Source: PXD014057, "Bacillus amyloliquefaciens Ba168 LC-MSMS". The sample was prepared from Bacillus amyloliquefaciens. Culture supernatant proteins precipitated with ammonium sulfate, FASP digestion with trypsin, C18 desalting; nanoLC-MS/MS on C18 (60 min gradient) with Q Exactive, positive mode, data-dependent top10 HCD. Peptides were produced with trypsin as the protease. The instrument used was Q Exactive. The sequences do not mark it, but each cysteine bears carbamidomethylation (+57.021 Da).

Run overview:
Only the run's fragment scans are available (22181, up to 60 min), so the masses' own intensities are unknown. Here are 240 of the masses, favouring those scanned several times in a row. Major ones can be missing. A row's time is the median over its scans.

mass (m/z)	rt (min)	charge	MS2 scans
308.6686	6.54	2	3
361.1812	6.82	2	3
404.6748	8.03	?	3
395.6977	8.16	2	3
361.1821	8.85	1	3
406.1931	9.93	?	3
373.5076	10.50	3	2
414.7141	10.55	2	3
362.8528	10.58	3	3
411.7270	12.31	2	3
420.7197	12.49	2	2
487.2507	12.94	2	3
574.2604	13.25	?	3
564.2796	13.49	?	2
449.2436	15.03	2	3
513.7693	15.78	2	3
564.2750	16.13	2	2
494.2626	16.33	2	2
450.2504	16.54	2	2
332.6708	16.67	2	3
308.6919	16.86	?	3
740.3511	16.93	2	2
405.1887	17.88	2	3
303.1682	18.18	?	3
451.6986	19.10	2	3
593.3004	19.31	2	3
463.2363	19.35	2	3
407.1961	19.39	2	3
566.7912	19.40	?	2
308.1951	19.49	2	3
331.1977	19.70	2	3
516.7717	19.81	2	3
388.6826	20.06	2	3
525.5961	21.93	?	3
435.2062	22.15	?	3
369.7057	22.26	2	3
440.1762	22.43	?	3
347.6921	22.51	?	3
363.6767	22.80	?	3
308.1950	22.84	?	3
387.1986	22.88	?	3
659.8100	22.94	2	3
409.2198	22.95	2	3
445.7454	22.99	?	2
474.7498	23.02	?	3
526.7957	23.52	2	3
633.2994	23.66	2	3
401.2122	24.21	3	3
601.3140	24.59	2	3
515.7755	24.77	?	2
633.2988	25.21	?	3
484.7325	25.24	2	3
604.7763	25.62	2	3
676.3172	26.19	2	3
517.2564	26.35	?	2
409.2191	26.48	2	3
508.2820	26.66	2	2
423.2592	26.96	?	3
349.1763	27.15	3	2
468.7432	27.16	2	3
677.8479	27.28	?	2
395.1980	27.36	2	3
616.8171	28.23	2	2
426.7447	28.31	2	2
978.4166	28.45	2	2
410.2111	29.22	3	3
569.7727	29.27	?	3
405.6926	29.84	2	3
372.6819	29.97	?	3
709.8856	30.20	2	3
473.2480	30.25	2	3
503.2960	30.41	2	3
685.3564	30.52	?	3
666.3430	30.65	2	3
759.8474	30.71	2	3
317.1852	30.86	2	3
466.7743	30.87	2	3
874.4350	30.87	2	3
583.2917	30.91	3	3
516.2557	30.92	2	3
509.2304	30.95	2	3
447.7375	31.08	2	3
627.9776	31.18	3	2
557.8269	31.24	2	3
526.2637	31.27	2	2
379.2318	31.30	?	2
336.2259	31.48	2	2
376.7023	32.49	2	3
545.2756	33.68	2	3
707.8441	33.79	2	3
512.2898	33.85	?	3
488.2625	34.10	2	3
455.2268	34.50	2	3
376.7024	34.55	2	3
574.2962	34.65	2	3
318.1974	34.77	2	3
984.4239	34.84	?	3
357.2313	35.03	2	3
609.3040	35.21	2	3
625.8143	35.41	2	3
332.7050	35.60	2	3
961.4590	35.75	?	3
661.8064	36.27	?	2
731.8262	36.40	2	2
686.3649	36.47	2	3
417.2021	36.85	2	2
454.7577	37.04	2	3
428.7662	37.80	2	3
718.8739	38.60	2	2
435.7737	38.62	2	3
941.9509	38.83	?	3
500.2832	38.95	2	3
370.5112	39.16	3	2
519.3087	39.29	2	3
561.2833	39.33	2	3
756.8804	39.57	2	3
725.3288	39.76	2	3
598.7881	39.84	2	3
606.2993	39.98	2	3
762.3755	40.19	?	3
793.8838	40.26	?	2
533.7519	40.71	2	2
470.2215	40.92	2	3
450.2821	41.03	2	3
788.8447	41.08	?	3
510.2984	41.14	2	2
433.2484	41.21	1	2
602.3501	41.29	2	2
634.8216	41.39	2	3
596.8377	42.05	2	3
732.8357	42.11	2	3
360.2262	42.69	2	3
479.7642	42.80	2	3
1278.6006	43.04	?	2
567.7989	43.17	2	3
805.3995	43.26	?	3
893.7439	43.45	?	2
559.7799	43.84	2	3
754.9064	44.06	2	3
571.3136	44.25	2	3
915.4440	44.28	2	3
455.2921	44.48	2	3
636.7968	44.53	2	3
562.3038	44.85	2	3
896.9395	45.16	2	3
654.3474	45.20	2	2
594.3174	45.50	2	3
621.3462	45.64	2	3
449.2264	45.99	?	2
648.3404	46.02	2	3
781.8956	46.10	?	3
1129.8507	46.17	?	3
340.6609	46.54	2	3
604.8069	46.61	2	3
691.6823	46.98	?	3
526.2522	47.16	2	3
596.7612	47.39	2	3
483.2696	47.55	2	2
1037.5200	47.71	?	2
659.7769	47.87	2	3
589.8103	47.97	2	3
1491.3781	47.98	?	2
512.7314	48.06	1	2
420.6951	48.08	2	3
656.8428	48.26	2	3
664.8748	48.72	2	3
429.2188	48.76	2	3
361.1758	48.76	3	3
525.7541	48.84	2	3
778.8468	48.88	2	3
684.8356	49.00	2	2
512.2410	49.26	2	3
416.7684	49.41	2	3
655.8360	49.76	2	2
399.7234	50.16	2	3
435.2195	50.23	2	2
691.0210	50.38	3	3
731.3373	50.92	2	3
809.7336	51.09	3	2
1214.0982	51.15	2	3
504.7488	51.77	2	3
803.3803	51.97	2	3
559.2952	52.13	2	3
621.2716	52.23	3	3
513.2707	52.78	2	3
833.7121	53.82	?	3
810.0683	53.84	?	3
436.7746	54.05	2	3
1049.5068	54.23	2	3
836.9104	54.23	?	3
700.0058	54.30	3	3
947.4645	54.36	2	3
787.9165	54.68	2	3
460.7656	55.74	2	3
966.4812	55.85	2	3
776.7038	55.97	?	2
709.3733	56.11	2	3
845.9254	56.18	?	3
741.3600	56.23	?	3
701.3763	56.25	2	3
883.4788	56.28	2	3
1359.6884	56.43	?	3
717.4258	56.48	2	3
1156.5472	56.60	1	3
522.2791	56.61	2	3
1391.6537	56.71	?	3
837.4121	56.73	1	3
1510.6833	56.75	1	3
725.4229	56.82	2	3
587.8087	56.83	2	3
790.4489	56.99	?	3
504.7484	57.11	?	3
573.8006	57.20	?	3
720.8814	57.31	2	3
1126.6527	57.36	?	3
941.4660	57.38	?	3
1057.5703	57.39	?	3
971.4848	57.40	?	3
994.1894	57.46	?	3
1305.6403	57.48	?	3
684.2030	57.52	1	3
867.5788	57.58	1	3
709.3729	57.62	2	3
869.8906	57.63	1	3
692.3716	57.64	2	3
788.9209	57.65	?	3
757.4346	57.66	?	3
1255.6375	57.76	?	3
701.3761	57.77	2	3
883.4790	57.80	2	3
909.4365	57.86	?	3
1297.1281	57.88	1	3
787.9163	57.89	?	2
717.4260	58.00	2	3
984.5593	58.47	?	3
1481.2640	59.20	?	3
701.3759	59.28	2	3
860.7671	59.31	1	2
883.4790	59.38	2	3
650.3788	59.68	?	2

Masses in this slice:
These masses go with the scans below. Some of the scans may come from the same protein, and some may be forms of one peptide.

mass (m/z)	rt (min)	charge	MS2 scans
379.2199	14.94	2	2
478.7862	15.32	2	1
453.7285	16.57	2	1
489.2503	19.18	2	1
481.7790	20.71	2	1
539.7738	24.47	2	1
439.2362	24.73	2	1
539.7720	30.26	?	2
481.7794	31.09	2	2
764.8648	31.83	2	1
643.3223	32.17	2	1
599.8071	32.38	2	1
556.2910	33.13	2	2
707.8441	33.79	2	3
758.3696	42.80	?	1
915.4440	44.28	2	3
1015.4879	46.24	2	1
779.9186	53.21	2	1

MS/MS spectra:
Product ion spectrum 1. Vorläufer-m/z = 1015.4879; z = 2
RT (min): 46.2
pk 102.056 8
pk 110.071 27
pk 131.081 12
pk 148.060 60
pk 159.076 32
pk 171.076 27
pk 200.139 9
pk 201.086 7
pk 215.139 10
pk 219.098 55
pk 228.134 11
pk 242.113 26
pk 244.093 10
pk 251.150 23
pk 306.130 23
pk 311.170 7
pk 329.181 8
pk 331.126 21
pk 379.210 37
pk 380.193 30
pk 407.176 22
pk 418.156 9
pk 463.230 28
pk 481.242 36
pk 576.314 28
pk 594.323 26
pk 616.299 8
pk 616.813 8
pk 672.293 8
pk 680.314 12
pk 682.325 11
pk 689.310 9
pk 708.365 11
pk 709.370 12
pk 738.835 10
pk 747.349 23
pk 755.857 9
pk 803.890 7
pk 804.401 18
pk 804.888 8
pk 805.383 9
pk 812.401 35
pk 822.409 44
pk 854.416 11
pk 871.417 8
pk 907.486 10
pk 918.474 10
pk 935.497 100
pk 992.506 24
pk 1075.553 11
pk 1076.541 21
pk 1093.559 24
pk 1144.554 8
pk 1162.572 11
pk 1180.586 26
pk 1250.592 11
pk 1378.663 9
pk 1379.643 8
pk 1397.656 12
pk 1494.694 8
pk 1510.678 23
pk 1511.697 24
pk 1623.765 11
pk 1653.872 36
Proposed sequence: LEHTINNLGTSSENLTSAE 0.99
Protein: Flagellin (BKP66_08155, A0AAP7N7L8)
Matched peaks: 935.497 -> b8+; 148.060 -> y1+; 219.098 -> y2+; 822.409 -> b7+; 481.242 -> b4+; 812.401 -> b15++; 159.076 -> internal GT; 380.193 -> b3+; 576.314 -> b5-H2O+; 463.230 -> b4-H2O+; 110.071 -> immonium H; 594.323 -> b5+; 1180.586 -> b11+; 992.506 -> b9+; 1093.559 -> b10+; 747.349 -> b14-NH3++; 306.130 -> y3+; 407.176 -> y4+; 1076.541 -> b10-NH3+; 331.126 -> internal SEN; 804.401 -> b7-H2O+; 131.081 -> internal GT-CO; 1162.572 -> b11-H2O+; 1075.553 -> b10-H2O+; 1250.592 -> b12-NH3+; 854.416 -> b16-NH3++; 228.134 -> internal IN; 708.365 -> b6+; 918.474 -> b8-NH3+; 215.139 -> a2+; 244.093 -> internal EN; 418.156 -> internal SSEN; 805.383 -> b7-NH3+; 1378.663 -> b13-H2O+; 755.857 -> b14++; 200.139 -> internal IN-CO; 1379.643 -> b13-NH3+; 329.181 -> internal TIN; 102.056 -> immonium E; 616.299 -> y6-H2O+; 201.086 -> y2-H2O+; 311.170 -> internal TIN-H2O; 803.890 -> b15-NH3++

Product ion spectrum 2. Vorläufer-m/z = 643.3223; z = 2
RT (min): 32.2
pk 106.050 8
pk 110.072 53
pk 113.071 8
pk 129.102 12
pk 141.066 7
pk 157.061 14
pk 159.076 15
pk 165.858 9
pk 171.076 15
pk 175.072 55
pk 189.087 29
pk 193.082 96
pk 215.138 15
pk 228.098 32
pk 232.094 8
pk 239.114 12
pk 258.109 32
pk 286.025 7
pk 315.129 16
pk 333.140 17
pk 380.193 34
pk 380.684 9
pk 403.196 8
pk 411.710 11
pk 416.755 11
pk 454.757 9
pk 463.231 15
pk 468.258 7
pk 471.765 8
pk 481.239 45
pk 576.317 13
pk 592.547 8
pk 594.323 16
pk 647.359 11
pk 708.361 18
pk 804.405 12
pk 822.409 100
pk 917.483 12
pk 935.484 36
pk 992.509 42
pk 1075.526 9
Against scan 1, this peptide measures about 744.33 Da lighter. The peaks in common include scan 1's b3+, b4+, b5+, b6+, b7+, b8+ and b9+.
Proposed sequence: LEHTINNLGTSS 0.98
Protein: Flagellin (BKP66_08155, A0AAP7N7L8)
Matched peaks: 822.409 -> b7+; 193.082 -> y2+; 175.072 -> y2-H2O+; 110.072 -> immonium H; 481.239 -> b4+; 992.509 -> b9+; 935.484 -> b8+; 380.193 -> b3+; 189.087 -> internal TS; 708.361 -> b6+; 333.140 -> y4-H2O+; 594.323 -> b5+; 159.076 -> internal GT; 171.076 -> internal TS-H2O; 463.231 -> b4-H2O+; 215.138 -> a2+; 576.317 -> b5-H2O+; 804.405 -> b7-H2O+; 239.114 -> internal HT; 917.483 -> b8-H2O+; 411.710 -> b7++; 403.196 -> b7-NH3++; 106.050 -> y1+; 468.258 -> b8++; 141.066 -> internal GT-H2O

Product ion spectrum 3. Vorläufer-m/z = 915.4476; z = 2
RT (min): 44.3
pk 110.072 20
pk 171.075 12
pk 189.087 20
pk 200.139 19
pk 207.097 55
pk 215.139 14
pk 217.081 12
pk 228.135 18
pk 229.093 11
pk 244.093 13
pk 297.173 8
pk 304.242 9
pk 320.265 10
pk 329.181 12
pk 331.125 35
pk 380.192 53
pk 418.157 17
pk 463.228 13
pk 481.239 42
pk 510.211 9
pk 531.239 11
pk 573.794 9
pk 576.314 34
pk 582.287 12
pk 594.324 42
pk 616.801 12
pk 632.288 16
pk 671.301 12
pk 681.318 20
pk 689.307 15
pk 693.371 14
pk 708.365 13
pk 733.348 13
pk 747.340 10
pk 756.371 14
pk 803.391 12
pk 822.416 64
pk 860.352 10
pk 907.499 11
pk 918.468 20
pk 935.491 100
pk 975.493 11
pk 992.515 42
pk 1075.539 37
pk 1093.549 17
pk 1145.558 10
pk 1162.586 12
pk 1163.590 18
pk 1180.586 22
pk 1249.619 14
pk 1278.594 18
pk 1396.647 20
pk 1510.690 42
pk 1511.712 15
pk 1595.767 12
Compared with scan 1, this peptide measures about 200.08 Da lighter. Recurring here: scan 1's b4+, b5+, b6+, b7+, b8+, b9+, b10+ and b11+. Shifted by that mass: scan 1's y4+ to 207.097 (y2+ here).
Proposed sequence: LEHTINNLGTSSENLTS 0.99
Protein: Flagellin (BKP66_08155, A0AAP7N7L8)
Matched peaks: 935.491 -> b8+; 822.416 -> b7+; 207.097 -> y2+; 380.192 -> b3+; 594.324 -> b5+; 992.515 -> b9+; 481.239 -> b4+; 1075.539 -> b10-H2O+; 331.125 -> internal SEN; 576.314 -> b5-H2O+; 1180.586 -> b11+; 189.087 -> y2-H2O+; 110.072 -> immonium H; 918.468 -> b8-NH3+; 200.139 -> internal IN-CO; 228.135 -> internal IN; 1163.590 -> b11-H2O+ isotope; 418.157 -> internal SSEN; 1093.549 -> b10+; 632.288 -> y6-H2O+; 1249.619 -> b12-H2O+; 215.139 -> a2+; 244.093 -> internal EN; 463.228 -> b4-H2O+; 708.365 -> b6+; 1162.586 -> b11-H2O+; 217.081 -> internal SE; 329.181 -> internal TIN; 803.391 -> b15-H2O++; 582.287 -> b11-NH3++; 907.499 -> a8+; 975.493 -> b9-NH3+; 229.093 -> internal NN; 747.340 -> b14-NH3++

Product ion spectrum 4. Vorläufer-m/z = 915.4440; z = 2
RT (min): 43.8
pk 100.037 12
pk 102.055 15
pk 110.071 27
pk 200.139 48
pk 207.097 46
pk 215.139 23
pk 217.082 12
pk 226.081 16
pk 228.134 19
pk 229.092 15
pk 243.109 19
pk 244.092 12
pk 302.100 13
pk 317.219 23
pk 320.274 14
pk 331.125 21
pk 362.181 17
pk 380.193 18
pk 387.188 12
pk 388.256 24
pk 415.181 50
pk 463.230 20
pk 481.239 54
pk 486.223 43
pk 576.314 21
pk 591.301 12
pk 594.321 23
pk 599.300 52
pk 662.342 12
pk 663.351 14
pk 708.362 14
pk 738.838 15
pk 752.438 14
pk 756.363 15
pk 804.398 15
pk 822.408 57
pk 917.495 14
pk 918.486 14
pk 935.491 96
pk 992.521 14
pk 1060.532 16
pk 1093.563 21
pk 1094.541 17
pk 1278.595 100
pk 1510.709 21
The same precursor as scan 3. The peaks in common include that scan's b4+, b5+, b6+, b7+, b8+, b9+, b10+ and y2+.
Proposed sequence: LEHTINNLGTSSENLTS 0.95
Protein: Flagellin (BKP66_08155, A0AAP7N7L8)
Matched peaks: 935.491 -> b8+; 822.408 -> b7+; 481.239 -> b4+; 200.139 -> internal IN-CO; 207.097 -> y2+; 110.071 -> immonium H; 594.321 -> b5+; 215.139 -> a2+; 1510.709 -> b14+; 1093.563 -> b10+; 576.314 -> b5-H2O+; 331.125 -> internal SEN; 463.230 -> b4-H2O+; 228.134 -> internal IN; 380.193 -> b3+; 362.181 -> b3-H2O+; 226.081 -> internal EN-H2O; 804.398 -> b7-H2O+; 229.092 -> internal NN; 102.055 -> immonium E; 992.521 -> b9+; 708.362 -> b6+; 217.082 -> internal SE; 244.092 -> internal EN

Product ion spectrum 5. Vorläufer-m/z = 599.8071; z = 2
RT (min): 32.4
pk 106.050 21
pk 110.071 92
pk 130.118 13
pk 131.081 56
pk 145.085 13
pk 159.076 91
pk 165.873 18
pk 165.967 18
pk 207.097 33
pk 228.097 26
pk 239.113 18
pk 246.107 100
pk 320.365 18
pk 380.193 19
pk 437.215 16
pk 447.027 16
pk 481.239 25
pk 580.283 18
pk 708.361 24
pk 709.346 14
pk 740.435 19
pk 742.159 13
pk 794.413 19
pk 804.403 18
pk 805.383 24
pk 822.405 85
Compared with scan 2, the neutral mass is about 87.03 Da lighter. Recurring here: scan 2's b3+, b4+, b6+, b7+ and y1+.
Proposed sequence: LEHTINNLGTS 0.99
Protein: Flagellin (BKP66_08155, A0AAP7N7L8)
Matched peaks: 246.107 -> y3-H2O+; 110.071 -> immonium H; 159.076 -> internal GT; 822.405 -> b7+; 131.081 -> internal GT-CO; 207.097 -> y2+; 481.239 -> b4+; 805.383 -> b7-NH3+; 708.361 -> b6+; 106.050 -> y1+; 794.413 -> a7+; 380.193 -> b3+; 804.403 -> b7-H2O+; 239.113 -> internal HT

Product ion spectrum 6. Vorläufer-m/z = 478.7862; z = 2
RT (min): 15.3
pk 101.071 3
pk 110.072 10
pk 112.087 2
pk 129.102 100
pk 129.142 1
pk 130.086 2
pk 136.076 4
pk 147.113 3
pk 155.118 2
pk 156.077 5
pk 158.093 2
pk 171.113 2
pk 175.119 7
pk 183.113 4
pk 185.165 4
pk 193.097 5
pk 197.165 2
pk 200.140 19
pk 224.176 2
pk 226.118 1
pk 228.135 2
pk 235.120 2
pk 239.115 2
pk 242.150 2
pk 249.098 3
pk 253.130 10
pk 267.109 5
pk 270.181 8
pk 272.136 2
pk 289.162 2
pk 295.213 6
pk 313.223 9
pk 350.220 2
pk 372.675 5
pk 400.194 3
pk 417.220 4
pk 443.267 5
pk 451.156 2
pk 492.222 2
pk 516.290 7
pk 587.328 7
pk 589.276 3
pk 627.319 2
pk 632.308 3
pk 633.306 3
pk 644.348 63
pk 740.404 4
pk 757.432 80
Proposed sequence: AKLGAVQNR 0.99
Protein: Flagellin (BKP66_08155, A0AAP7N7L8)
Matched peaks: 757.432 -> y7+; 644.348 -> y6+; 200.140 -> b2+; 313.223 -> b3+; 516.290 -> y4+; 175.119 -> y1+; 587.328 -> y5+; 295.213 -> b3-H2O+; 443.267 -> y8++; 417.220 -> y3+; 740.404 -> y7-NH3+; 183.113 -> b2-NH3+; 400.194 -> y3-NH3+; 101.071 -> immonium Q; 228.135 -> internal VQ; 171.113 -> internal LG; 289.162 -> y2+; 627.319 -> y6-NH3+; 158.093 -> y1-NH3+; 272.136 -> y2-NH3+; 242.150 -> internal LGA; 112.087 -> immonium R-NH3

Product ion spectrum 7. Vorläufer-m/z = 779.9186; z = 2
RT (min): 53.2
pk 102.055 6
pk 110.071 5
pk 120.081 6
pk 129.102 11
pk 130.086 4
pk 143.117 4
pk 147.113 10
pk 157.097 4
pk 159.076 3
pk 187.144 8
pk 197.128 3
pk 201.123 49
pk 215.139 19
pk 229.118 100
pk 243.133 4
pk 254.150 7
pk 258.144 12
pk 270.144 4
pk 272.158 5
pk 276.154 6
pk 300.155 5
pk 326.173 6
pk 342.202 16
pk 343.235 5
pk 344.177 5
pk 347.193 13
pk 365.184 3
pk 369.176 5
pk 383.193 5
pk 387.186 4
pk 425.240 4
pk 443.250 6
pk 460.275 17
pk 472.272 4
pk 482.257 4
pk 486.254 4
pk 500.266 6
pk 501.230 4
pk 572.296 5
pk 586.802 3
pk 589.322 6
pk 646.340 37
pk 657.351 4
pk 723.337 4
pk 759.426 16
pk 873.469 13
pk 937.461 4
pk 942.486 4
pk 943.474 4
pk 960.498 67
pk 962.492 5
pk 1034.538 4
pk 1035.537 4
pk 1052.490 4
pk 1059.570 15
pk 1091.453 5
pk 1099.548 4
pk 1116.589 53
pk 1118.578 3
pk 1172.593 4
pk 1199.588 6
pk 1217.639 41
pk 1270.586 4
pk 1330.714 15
Proposed sequence: VELTGVSNIGELAEK 0.99
Protein: Acyl carrier protein (acpK, Q1RS77)
Matched peaks: 229.118 -> b2+; 960.498 -> y9+; 1116.589 -> y11+; 201.123 -> a2+; 1217.639 -> y12+; 646.340 -> y6+; 215.139 -> internal LT; 460.275 -> y4+; 759.426 -> y7+; 342.202 -> b3+; 1059.570 -> y10+; 1330.714 -> y13+; 347.193 -> y3+; 873.469 -> y8+; 258.144 -> y2-H2O+; 129.102 -> y1-H2O+; 147.113 -> y1+; 187.144 -> internal LT-CO; 254.150 -> internal LTG-H2O; 276.154 -> y2+; 500.266 -> b5+; 589.322 -> y5+; 102.055 -> immonium E; 443.250 -> b4+; 272.158 -> internal LTG; 572.296 -> y5-NH3+; 300.155 -> internal IGE; 425.240 -> b4-H2O+; 482.257 -> b5-H2O+; 130.086 -> y1-NH3+; 943.474 -> y9-NH3+; 243.133 -> internal EL; 942.486 -> y9-H2O+; 657.351 -> y13-NH3++; 1099.548 -> b11+; 157.097 -> internal GV; 197.128 -> internal LT-H2O; 159.076 -> internal TG

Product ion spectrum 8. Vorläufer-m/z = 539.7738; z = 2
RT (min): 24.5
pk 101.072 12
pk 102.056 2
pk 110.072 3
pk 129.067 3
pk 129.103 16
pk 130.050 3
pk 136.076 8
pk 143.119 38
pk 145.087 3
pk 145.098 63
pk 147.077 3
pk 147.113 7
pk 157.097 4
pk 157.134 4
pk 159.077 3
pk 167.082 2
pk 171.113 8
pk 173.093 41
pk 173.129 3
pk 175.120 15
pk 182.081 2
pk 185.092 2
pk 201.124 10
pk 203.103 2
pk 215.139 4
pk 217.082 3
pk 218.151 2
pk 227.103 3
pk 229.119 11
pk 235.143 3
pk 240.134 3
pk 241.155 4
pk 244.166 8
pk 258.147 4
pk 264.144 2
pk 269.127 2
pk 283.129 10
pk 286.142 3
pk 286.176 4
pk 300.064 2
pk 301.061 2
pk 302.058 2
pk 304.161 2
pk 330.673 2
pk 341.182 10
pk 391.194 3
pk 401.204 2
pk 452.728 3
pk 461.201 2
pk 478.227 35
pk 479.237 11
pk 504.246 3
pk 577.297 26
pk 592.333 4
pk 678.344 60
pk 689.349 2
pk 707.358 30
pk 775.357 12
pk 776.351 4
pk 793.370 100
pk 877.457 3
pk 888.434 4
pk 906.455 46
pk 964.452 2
Proposed sequence: TAIDTVSSER 0.99
Protein: Flagellin (BKP66_08155, A0AAP7N7L8)
Matched peaks: 793.370 -> y7+; 145.098 -> a2+; 678.344 -> y6+; 906.455 -> y8+; 173.093 -> b2+; 478.227 -> y4+; 577.297 -> y5+; 175.120 -> y1+; 775.357 -> y7-H2O+; 229.119 -> internal ID; 201.124 -> internal TV; 888.434 -> y8-H2O+; 776.351 -> y7-NH3+; 286.176 -> b3+; 217.082 -> internal DT; 173.129 -> internal TV-CO; 391.194 -> y3+; 102.056 -> immonium E; 461.201 -> y4-NH3+; 304.161 -> y2+; 401.204 -> b4+; 330.673 -> y6-H2O++

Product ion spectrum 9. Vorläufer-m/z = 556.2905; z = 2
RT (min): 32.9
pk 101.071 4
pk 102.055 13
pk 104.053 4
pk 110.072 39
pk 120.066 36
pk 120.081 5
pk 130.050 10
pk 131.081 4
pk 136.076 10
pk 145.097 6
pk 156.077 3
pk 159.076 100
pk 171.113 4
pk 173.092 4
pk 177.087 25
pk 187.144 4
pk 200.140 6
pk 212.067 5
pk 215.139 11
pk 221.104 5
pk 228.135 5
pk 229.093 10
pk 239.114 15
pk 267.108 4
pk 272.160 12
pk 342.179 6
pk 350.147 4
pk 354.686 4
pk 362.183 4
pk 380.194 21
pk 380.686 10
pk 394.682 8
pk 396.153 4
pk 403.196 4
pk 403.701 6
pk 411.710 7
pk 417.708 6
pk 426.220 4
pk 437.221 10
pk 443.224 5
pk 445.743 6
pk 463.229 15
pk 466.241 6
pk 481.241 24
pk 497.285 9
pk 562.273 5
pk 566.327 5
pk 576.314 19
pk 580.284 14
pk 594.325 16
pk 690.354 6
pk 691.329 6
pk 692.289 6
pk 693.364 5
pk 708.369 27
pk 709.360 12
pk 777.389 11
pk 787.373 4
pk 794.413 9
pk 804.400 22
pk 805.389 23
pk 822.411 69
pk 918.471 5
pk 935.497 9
Against scan 5, the neutral mass is about 87.03 Da lighter. Recurring here: scan 5's b3+, b4+, b6+ and b7+. Moved by the same mass: that scan's y2+ to 120.066 (y1+ here).
Proposed sequence: LEHTINNLGT 0.98
Protein: Flagellin (BKP66_08155, A0AAP7N7L8)
Matched peaks: 159.076 -> y2-H2O+; 822.411 -> b7+; 110.072 -> immonium H; 120.066 -> y1+; 708.369 -> b6+; 177.087 -> y2+; 481.241 -> b4+; 805.389 -> b7-NH3+; 804.400 -> b7-H2O+; 380.194 -> b3+; 576.314 -> b5-H2O+; 594.325 -> b5+; 463.229 -> b4-H2O+; 239.114 -> internal HT; 102.055 -> y1-H2O+; 272.160 -> y3-H2O+; 215.139 -> a2+; 229.093 -> internal NN; 935.497 -> b8+; 794.413 -> a7+; 411.710 -> b7++; 200.140 -> internal IN-CO; 342.179 -> internal INN; 466.241 -> internal HTIN; 690.354 -> b6-H2O+; 566.327 -> a5+; 221.104 -> internal HT-H2O; 918.471 -> b8-NH3+; 443.224 -> internal TINN; 228.135 -> internal IN; 426.220 -> y8-H2O++; 362.183 -> b3-H2O+; 171.113 -> internal LG; 403.196 -> b7-NH3++; 267.108 -> internal EH; 354.686 -> b6++

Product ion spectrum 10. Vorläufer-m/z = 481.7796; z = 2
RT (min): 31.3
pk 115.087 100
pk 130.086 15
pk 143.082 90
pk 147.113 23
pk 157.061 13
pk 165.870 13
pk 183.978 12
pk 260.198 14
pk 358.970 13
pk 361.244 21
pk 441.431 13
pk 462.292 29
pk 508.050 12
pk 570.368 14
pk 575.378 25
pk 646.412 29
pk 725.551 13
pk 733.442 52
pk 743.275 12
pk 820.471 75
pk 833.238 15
Proposed sequence: AASSALTTIK 0.99
Protein: Flagellin (BKP66_08155, A0AAP7N7L8)
Matched peaks: 115.087 -> a2+; 143.082 -> b2+; 820.471 -> y8+; 733.442 -> y7+; 646.412 -> y6+; 462.292 -> y4+; 575.378 -> y5+; 147.113 -> y1+; 361.244 -> y3+; 130.086 -> y1-NH3+; 260.198 -> y2+

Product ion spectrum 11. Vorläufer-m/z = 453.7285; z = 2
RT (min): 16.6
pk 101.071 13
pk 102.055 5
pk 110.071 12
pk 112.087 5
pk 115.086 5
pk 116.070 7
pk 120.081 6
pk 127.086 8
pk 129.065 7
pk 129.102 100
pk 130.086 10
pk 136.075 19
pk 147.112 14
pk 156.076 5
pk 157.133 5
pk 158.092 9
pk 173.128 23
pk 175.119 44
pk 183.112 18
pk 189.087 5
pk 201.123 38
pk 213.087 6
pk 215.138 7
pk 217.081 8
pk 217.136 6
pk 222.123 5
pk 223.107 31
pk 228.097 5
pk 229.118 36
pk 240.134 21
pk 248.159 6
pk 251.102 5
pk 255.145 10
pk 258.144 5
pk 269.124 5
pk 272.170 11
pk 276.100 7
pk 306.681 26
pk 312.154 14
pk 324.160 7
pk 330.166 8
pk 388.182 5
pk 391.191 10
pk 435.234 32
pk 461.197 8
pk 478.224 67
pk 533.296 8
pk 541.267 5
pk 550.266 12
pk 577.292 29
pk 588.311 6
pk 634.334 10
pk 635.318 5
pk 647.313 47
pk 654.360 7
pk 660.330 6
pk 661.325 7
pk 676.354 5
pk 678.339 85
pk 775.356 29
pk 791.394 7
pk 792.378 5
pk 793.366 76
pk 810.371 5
Relative to scan 8, the neutral mass is about 172.09 Da lighter. The peaks in common include scan 8's y1+, y3+, y4+, y5+, y6+ and y7+. Shifted by that mass: that scan's b4+ to 229.118 (b2+ here).
Proposed sequence: IDTVSSER 0.99
Protein: Flagellin (BKP66_08155, A0AAP7N7L8)
Matched peaks: 678.339 -> y6+; 793.366 -> y7+; 478.224 -> y4+; 175.119 -> y1+; 201.123 -> a2+; 229.118 -> b2+; 775.356 -> y7-H2O+; 577.292 -> y5+; 312.154 -> b3-H2O+; 391.191 -> y3+; 158.092 -> y1-NH3+; 330.166 -> b3+; 461.197 -> y4-NH3+; 217.081 -> internal DT; 660.330 -> y6-H2O+; 112.087 -> immonium R-NH3; 102.055 -> immonium E; 388.182 -> y7-H2O++; 189.087 -> internal DT-CO

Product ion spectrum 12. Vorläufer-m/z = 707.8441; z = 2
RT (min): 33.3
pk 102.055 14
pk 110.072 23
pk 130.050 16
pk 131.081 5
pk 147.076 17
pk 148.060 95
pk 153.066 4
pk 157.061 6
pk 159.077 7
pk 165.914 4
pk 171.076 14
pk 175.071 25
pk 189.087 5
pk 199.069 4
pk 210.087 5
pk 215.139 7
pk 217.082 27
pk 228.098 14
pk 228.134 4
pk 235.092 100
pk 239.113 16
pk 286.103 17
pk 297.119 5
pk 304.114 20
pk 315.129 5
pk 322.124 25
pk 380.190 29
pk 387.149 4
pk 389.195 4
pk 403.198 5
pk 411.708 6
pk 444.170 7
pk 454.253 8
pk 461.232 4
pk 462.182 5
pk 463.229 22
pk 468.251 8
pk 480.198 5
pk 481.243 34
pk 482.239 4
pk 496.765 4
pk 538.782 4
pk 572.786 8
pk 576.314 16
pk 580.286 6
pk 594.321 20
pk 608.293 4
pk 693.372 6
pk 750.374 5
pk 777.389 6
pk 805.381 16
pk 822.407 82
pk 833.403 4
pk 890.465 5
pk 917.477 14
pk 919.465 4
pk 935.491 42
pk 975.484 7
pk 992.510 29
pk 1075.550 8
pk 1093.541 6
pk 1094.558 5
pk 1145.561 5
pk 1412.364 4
Relative to scan 2, this peptide measures about 129.04 Da heavier. The peaks in common include that scan's b3+, b4+, b5+, b7+, b7++, b8+, b8++ and b9+. Shifted by that mass: that scan's y1+ to 235.092 (y2+ here), y2+ to 322.124 (y3+ here).
Proposed sequence: LEHTINNLGTSSE 0.99
Protein: Flagellin (BKP66_08155, A0AAP7N7L8)
Matched peaks: 235.092 -> y2+; 148.060 -> y1+; 822.407 -> b7+; 935.491 -> b8+; 481.243 -> b4+; 992.510 -> b9+; 380.190 -> b3+; 217.082 -> y2-H2O+; 175.071 -> internal SS; 322.124 -> y3+; 110.072 -> immonium H; 463.229 -> b4-H2O+; 304.114 -> y3-H2O+; 594.321 -> b5+; 147.076 -> internal SS-CO; 576.314 -> b5-H2O+; 239.113 -> internal HT; 805.381 -> b7-NH3+; 130.050 -> y1-H2O+; 171.076 -> internal TS-H2O; 917.477 -> b8-H2O+; 102.055 -> immonium E; 1075.550 -> b10-H2O+; 468.251 -> b8++; 159.077 -> internal GT; 975.484 -> b9-NH3+; 215.139 -> a2+; 411.708 -> b7++; 157.061 -> internal SS-H2O; 462.182 -> y5-H2O+; 189.087 -> internal TS; 480.198 -> y5+; 131.081 -> internal GT-CO; 403.198 -> b7-NH3++; 538.782 -> b10-NH3++; 228.134 -> internal IN; 496.765 -> b9++

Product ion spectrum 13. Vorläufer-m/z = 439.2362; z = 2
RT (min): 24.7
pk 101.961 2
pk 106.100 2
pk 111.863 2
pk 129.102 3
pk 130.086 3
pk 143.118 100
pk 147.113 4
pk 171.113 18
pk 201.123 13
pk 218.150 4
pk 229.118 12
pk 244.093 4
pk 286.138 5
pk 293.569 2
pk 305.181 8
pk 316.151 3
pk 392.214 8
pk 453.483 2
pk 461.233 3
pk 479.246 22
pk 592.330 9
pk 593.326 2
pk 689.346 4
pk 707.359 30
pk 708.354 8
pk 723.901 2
Proposed sequence: GIDISSSAK 0.99
Protein: Flagellin (BKP66_08155, A0AAP7N7L8)
Matched peaks: 143.118 -> a2+; 707.359 -> y7+; 479.246 -> y5+; 171.113 -> b2+; 201.123 -> y2-NH3+; 229.118 -> internal ID; 592.330 -> y6+; 305.181 -> y3+; 392.214 -> y4+; 286.138 -> b3+; 218.150 -> y2+; 147.113 -> y1+; 689.346 -> y7-H2O+; 130.086 -> y1-NH3+; 461.233 -> y5-H2O+; 129.102 -> y1-H2O+; 316.151 -> internal DIS

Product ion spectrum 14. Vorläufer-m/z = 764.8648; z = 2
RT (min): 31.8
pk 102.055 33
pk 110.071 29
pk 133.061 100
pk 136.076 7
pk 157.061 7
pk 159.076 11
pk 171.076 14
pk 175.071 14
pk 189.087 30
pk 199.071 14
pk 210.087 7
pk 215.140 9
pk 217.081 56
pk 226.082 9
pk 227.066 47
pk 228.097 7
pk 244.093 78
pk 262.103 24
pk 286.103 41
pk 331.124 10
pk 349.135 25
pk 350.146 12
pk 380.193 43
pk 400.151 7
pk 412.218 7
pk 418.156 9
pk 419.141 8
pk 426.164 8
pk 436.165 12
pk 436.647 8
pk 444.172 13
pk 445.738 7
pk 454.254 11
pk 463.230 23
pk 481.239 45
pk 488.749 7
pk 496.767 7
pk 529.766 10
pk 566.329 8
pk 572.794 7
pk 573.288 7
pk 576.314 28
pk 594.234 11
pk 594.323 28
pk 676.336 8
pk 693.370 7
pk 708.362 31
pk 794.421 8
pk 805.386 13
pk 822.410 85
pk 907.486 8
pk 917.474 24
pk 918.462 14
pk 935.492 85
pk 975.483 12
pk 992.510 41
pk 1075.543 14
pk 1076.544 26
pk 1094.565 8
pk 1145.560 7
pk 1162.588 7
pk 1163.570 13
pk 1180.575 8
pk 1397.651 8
Against scan 12, the neutral mass is about 114.04 Da heavier. Shared peaks include scan 12's b3+, b4+, b5+, b7+, b8+, b9+ and b9++. Shifted by that mass: scan 12's y1+ to 262.103 (y2+ here), y2+ to 349.135 (y3+ here), y3+ to 436.165 (y4+ here), y5+ to 594.234 (y6+ here).
Proposed sequence: LEHTINNLGTSSEN 0.99
Protein: Flagellin (BKP66_08155, A0AAP7N7L8)
Matched peaks: 133.061 -> y1+; 822.410 -> b7+; 935.492 -> b8+; 244.093 -> y2-H2O+; 217.081 -> internal SE; 481.239 -> b4+; 380.193 -> b3+; 992.510 -> b9+; 102.055 -> immonium E; 708.362 -> b6+; 189.087 -> internal TS; 110.071 -> immonium H; 576.314 -> b5-H2O+; 594.323 -> b5+; 1076.544 -> b10-NH3+; 349.135 -> y3+; 917.474 -> b8-H2O+; 262.103 -> y2+; 463.230 -> b4-H2O+; 199.071 -> internal SE-H2O; 171.076 -> internal TS-H2O; 175.071 -> internal SS; 918.462 -> b8-NH3+; 1075.543 -> b10-H2O+; 1163.570 -> b11-NH3+; 805.386 -> b7-NH3+; 975.483 -> b9-NH3+; 436.165 -> y4+; 159.076 -> internal GT; 594.234 -> y6+; 331.124 -> y3-H2O+; 418.156 -> y4-H2O+; 215.140 -> a2+; 566.329 -> a5+; 419.141 -> y4-NH3+; 1180.575 -> b11+; 157.061 -> internal SS-H2O; 496.767 -> b9++; 1162.588 -> b11-H2O+

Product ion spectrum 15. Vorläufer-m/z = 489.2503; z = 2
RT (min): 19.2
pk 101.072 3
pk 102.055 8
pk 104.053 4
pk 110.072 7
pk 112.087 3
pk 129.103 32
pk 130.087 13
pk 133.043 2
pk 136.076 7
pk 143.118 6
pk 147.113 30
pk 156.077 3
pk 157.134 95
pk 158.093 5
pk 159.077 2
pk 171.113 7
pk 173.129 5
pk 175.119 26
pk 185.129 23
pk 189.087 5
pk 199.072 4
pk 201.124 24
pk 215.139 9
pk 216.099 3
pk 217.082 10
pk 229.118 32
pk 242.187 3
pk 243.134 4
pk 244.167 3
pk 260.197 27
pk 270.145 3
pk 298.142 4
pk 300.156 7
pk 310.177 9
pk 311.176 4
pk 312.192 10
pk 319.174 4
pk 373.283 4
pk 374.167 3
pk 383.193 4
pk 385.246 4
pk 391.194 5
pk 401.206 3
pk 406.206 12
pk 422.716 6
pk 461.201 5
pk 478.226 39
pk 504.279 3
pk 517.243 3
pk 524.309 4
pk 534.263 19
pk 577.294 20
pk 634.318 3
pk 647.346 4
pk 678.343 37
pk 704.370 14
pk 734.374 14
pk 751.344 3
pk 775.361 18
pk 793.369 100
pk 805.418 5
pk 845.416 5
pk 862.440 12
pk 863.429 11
Compared with scan 11, this peptide measures about 71.04 Da heavier. The peaks in common include scan 11's y1+, y3+, y4+, y5+, y6+ and y7+. Shifted by that mass: that scan's b2+ to 300.156 (b3+ here), b3+ to 401.206 (b4+ here).
Proposed sequence: AIDTVSSER 0.99
Protein: Flagellin (BKP66_08155, A0AAP7N7L8)
Matched peaks: 793.369 -> y7+; 157.134 -> a2+; 478.226 -> y4+; 678.343 -> y6+; 229.118 -> internal ID; 175.119 -> y1+; 201.124 -> internal TV; 185.129 -> b2+; 577.294 -> y5+; 775.361 -> y7-H2O+; 217.082 -> internal DT; 102.055 -> immonium E; 300.156 -> b3+; 173.129 -> internal TV-CO; 158.093 -> y1-NH3+; 391.194 -> y3+; 461.201 -> y4-NH3+; 189.087 -> internal DT-CO; 383.193 -> b4-H2O+; 199.072 -> internal DT-H2O; 374.167 -> y3-NH3+; 112.087 -> immonium R-NH3; 401.206 -> b4+

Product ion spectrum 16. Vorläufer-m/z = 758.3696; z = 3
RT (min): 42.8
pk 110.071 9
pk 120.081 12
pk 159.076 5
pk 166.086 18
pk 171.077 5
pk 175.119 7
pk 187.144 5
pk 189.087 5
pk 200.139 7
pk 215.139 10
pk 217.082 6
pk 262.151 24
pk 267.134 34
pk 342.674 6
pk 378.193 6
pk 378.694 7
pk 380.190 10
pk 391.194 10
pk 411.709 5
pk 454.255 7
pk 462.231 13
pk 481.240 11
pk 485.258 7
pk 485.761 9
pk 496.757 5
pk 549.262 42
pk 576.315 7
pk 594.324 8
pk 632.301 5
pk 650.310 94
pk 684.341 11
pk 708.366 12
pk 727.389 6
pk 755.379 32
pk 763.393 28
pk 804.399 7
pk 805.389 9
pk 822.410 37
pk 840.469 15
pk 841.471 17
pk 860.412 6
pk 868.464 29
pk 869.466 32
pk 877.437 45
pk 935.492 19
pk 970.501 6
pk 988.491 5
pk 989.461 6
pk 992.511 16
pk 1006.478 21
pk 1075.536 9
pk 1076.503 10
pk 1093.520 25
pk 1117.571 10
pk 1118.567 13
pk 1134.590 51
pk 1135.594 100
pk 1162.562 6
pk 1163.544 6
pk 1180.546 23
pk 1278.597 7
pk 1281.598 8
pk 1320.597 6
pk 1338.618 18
Compared with scan 1, this peptide measures about 243.13 Da heavier. Shared peaks include scan 1's b3+, b4+, b5+, b6+, b7+, b8+ and b9+. Shifted by that mass: that scan's y1+ to 391.194 (y3+ here), y2+ to 462.231 (y4+ here), y3+ to 549.262 (y5+ here), y4+ to 650.310 (y6+ here).
Proposed sequence: LEHTINNLGTSSENLTSAESR 0.99
Protein: Flagellin (BKP66_08155, A0AAP7N7L8)
Matched peaks: 650.310 -> y6+; 877.437 -> y8+; 549.262 -> y5+; 822.410 -> b7+; 763.393 -> y7+; 1093.520 -> y10+; 262.151 -> y2+; 1180.546 -> y11+; 1006.478 -> y9+; 935.492 -> b8+; 1338.618 -> y13+; 992.511 -> b9+; 462.231 -> y4+; 708.366 -> b6+; 481.240 -> b4+; 380.190 -> b3+; 215.139 -> a2+; 391.194 -> y3+; 805.389 -> b7-NH3+; 110.071 -> immonium H; 594.324 -> b5+; 1281.598 -> y12+; 576.315 -> b5-H2O+; 175.119 -> y1+; 804.399 -> b7-H2O+; 217.082 -> internal SE; 860.412 -> y8-NH3+; 989.461 -> y9-NH3+; 1320.597 -> y13-H2O+; 411.709 -> b7++; 171.077 -> internal TS-H2O; 159.076 -> internal GT; 189.087 -> internal TS; 632.301 -> y6-H2O+; 496.757 -> b9++

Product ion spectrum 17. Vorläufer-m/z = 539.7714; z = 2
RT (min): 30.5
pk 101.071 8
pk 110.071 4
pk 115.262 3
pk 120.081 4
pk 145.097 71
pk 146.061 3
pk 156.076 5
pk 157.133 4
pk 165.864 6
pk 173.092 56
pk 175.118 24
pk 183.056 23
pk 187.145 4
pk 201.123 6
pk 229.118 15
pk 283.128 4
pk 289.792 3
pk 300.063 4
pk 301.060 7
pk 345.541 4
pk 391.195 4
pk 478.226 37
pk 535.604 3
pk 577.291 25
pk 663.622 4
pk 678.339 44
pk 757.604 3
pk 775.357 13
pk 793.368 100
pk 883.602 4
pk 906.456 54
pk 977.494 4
Same precursor as scan 8, but 6 min later. Shared peaks include that scan's b2+, y1+, y3+, y4+, y5+, y6+, y7+ and y8+.
Proposed sequence: TAIDTVSSER 0.99
Protein: Flagellin (BKP66_08155, A0AAP7N7L8)
Matched peaks: 793.368 -> y7+; 145.097 -> a2+; 173.092 -> b2+; 906.456 -> y8+; 678.339 -> y6+; 478.226 -> y4+; 577.291 -> y5+; 175.118 -> y1+; 229.118 -> internal ID; 775.357 -> y7-H2O+; 201.123 -> internal TV; 391.195 -> y3+; 977.494 -> y9+

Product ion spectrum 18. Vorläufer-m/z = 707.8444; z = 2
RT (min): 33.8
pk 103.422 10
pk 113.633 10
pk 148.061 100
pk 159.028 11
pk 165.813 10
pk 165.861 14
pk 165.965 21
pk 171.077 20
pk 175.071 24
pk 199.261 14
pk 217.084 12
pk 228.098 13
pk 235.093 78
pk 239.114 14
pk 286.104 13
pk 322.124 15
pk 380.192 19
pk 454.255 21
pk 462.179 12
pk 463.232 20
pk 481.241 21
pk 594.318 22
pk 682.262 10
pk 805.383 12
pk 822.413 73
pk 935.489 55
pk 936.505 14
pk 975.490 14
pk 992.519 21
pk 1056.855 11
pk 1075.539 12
Same precursor as scan 12. The peaks in common include that scan's b4+, b5+, b7+, b8+, b9+, y1+, y2+ and y3+.
Proposed sequence: LEHTINNLGTSSE 0.99
Protein: Flagellin (BKP66_08155, A0AAP7N7L8)
Matched peaks: 148.061 -> y1+; 235.093 -> y2+; 822.413 -> b7+; 935.489 -> b8+; 175.071 -> internal SS; 594.318 -> b5+; 481.241 -> b4+; 992.519 -> b9+; 463.232 -> b4-H2O+; 380.192 -> b3+; 322.124 -> y3+; 239.114 -> internal HT; 975.490 -> b9-NH3+; 462.179 -> y5-H2O+; 805.383 -> b7-NH3+; 1075.539 -> b10-H2O+; 217.084 -> y2-H2O+

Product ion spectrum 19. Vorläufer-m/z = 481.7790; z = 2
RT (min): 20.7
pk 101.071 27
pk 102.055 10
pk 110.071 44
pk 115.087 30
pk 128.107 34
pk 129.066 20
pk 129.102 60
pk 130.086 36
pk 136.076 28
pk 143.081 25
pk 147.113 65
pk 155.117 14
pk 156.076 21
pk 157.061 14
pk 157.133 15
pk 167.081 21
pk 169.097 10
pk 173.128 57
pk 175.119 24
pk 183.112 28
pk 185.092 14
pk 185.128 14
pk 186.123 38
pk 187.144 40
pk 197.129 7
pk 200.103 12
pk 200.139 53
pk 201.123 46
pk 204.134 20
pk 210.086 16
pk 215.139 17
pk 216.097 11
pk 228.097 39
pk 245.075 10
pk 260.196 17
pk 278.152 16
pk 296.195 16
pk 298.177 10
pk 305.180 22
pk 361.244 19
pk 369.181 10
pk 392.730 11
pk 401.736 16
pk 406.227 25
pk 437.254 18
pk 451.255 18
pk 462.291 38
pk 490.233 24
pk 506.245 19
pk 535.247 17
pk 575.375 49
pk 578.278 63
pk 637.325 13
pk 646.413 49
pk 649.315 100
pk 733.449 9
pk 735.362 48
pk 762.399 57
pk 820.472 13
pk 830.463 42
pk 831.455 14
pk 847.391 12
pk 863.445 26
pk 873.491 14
Same precursor as scan 10, but 11 min earlier. The peaks in common include scan 10's y1+, y2+, y3+, y4+, y5+, y6+, y7+ and y8+.
Proposed sequence: AASSALTTIK 0.99
Protein: Flagellin (BKP66_08155, A0AAP7N7L8)
Matched peaks: 147.113 -> y1+; 129.102 -> y1-H2O+; 575.375 -> y5+; 646.413 -> y6+; 462.291 -> y4+; 130.086 -> y1-NH3+; 115.087 -> a2+; 143.081 -> b2+; 361.244 -> y3+; 437.254 -> y9-H2O++; 260.196 -> y2+; 401.736 -> y8-H2O++; 820.472 -> y8+; 733.449 -> y7+
Another precursor seems to contribute: VTLAGDTTGK (2+, m/z 481.76): 201.123 -> b2+; 204.134 -> y2+; 305.180 -> y3+; 406.227 -> y4+; 578.278 -> y6+; 649.315 -> y7+; 762.399 -> y8+; 863.445 -> y9+

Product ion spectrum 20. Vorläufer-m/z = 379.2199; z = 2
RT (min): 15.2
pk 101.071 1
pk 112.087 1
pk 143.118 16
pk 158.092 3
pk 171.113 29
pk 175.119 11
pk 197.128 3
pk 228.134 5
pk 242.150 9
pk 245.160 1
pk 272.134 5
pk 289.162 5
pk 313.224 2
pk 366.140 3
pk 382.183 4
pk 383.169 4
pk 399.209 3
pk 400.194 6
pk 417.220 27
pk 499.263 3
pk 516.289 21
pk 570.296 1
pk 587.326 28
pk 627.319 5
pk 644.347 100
Against scan 6, the neutral mass is about 199.13 Da lighter. The peaks in common include that scan's y1+, y2+, y3+, y4+, y5+ and y6+.
Proposed sequence: LGAVQNR 0.99
Protein: Flagellin (BKP66_08155, A0AAP7N7L8)
Matched peaks: 644.347 -> y6+; 171.113 -> b2+; 587.326 -> y5+; 417.220 -> y3+; 516.289 -> y4+; 143.118 -> a2+; 175.119 -> y1+; 242.150 -> b3+; 400.194 -> y3-NH3+; 228.134 -> internal VQ; 627.319 -> y6-NH3+; 272.134 -> y2-NH3+; 289.162 -> y2+; 158.092 -> y1-NH3+; 499.263 -> y4-NH3+; 399.209 -> y3-H2O+; 101.071 -> immonium Q; 112.087 -> immonium R-NH3; 570.296 -> y5-NH3+

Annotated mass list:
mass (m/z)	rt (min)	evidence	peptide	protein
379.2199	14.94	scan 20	LGAVQNR	Flagellin (A0AAP7N7L8)
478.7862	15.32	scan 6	AKLGAVQNR	Flagellin (A0AAP7N7L8)
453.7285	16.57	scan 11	IDTVSSER	Flagellin (A0AAP7N7L8)
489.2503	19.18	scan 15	AIDTVSSER	Flagellin (A0AAP7N7L8)
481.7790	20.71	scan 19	AASSALTTIK	Flagellin (A0AAP7N7L8)
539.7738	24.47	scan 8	TAIDTVSSER	Flagellin (A0AAP7N7L8)
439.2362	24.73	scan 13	GIDISSSAK	Flagellin (A0AAP7N7L8)
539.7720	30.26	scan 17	TAIDTVSSER	Flagellin (A0AAP7N7L8)
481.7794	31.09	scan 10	AASSALTTIK	Flagellin (A0AAP7N7L8)
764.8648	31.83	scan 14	LEHTINNLGTSSEN	Flagellin (A0AAP7N7L8)
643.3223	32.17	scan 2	LEHTINNLGTSS	Flagellin (A0AAP7N7L8)
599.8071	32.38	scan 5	LEHTINNLGTS	Flagellin (A0AAP7N7L8)
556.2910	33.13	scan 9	LEHTINNLGT	Flagellin (A0AAP7N7L8)
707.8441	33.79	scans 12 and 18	LEHTINNLGTSSE	Flagellin (A0AAP7N7L8)
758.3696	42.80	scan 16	LEHTINNLGTSSENLTSAESR	Flagellin (A0AAP7N7L8)
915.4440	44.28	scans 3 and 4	LEHTINNLGTSSENLTS	Flagellin (A0AAP7N7L8)
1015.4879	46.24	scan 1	LEHTINNLGTSSENLTSAE	Flagellin (A0AAP7N7L8)
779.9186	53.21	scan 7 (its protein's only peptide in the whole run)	VELTGVSNIGELAEK	acpK (rests on one peptide)

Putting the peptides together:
- Scans 1, 2, 3, 4, 5, 6, 8, 9, 10, 11, 12, 13, 14, 15, 16, 17, 18, 19 and 20: 15 peptides of Flagellin (BKP66_08155, A0AAP7N7L8). These scans cover residues 228-286 of its 329 residues.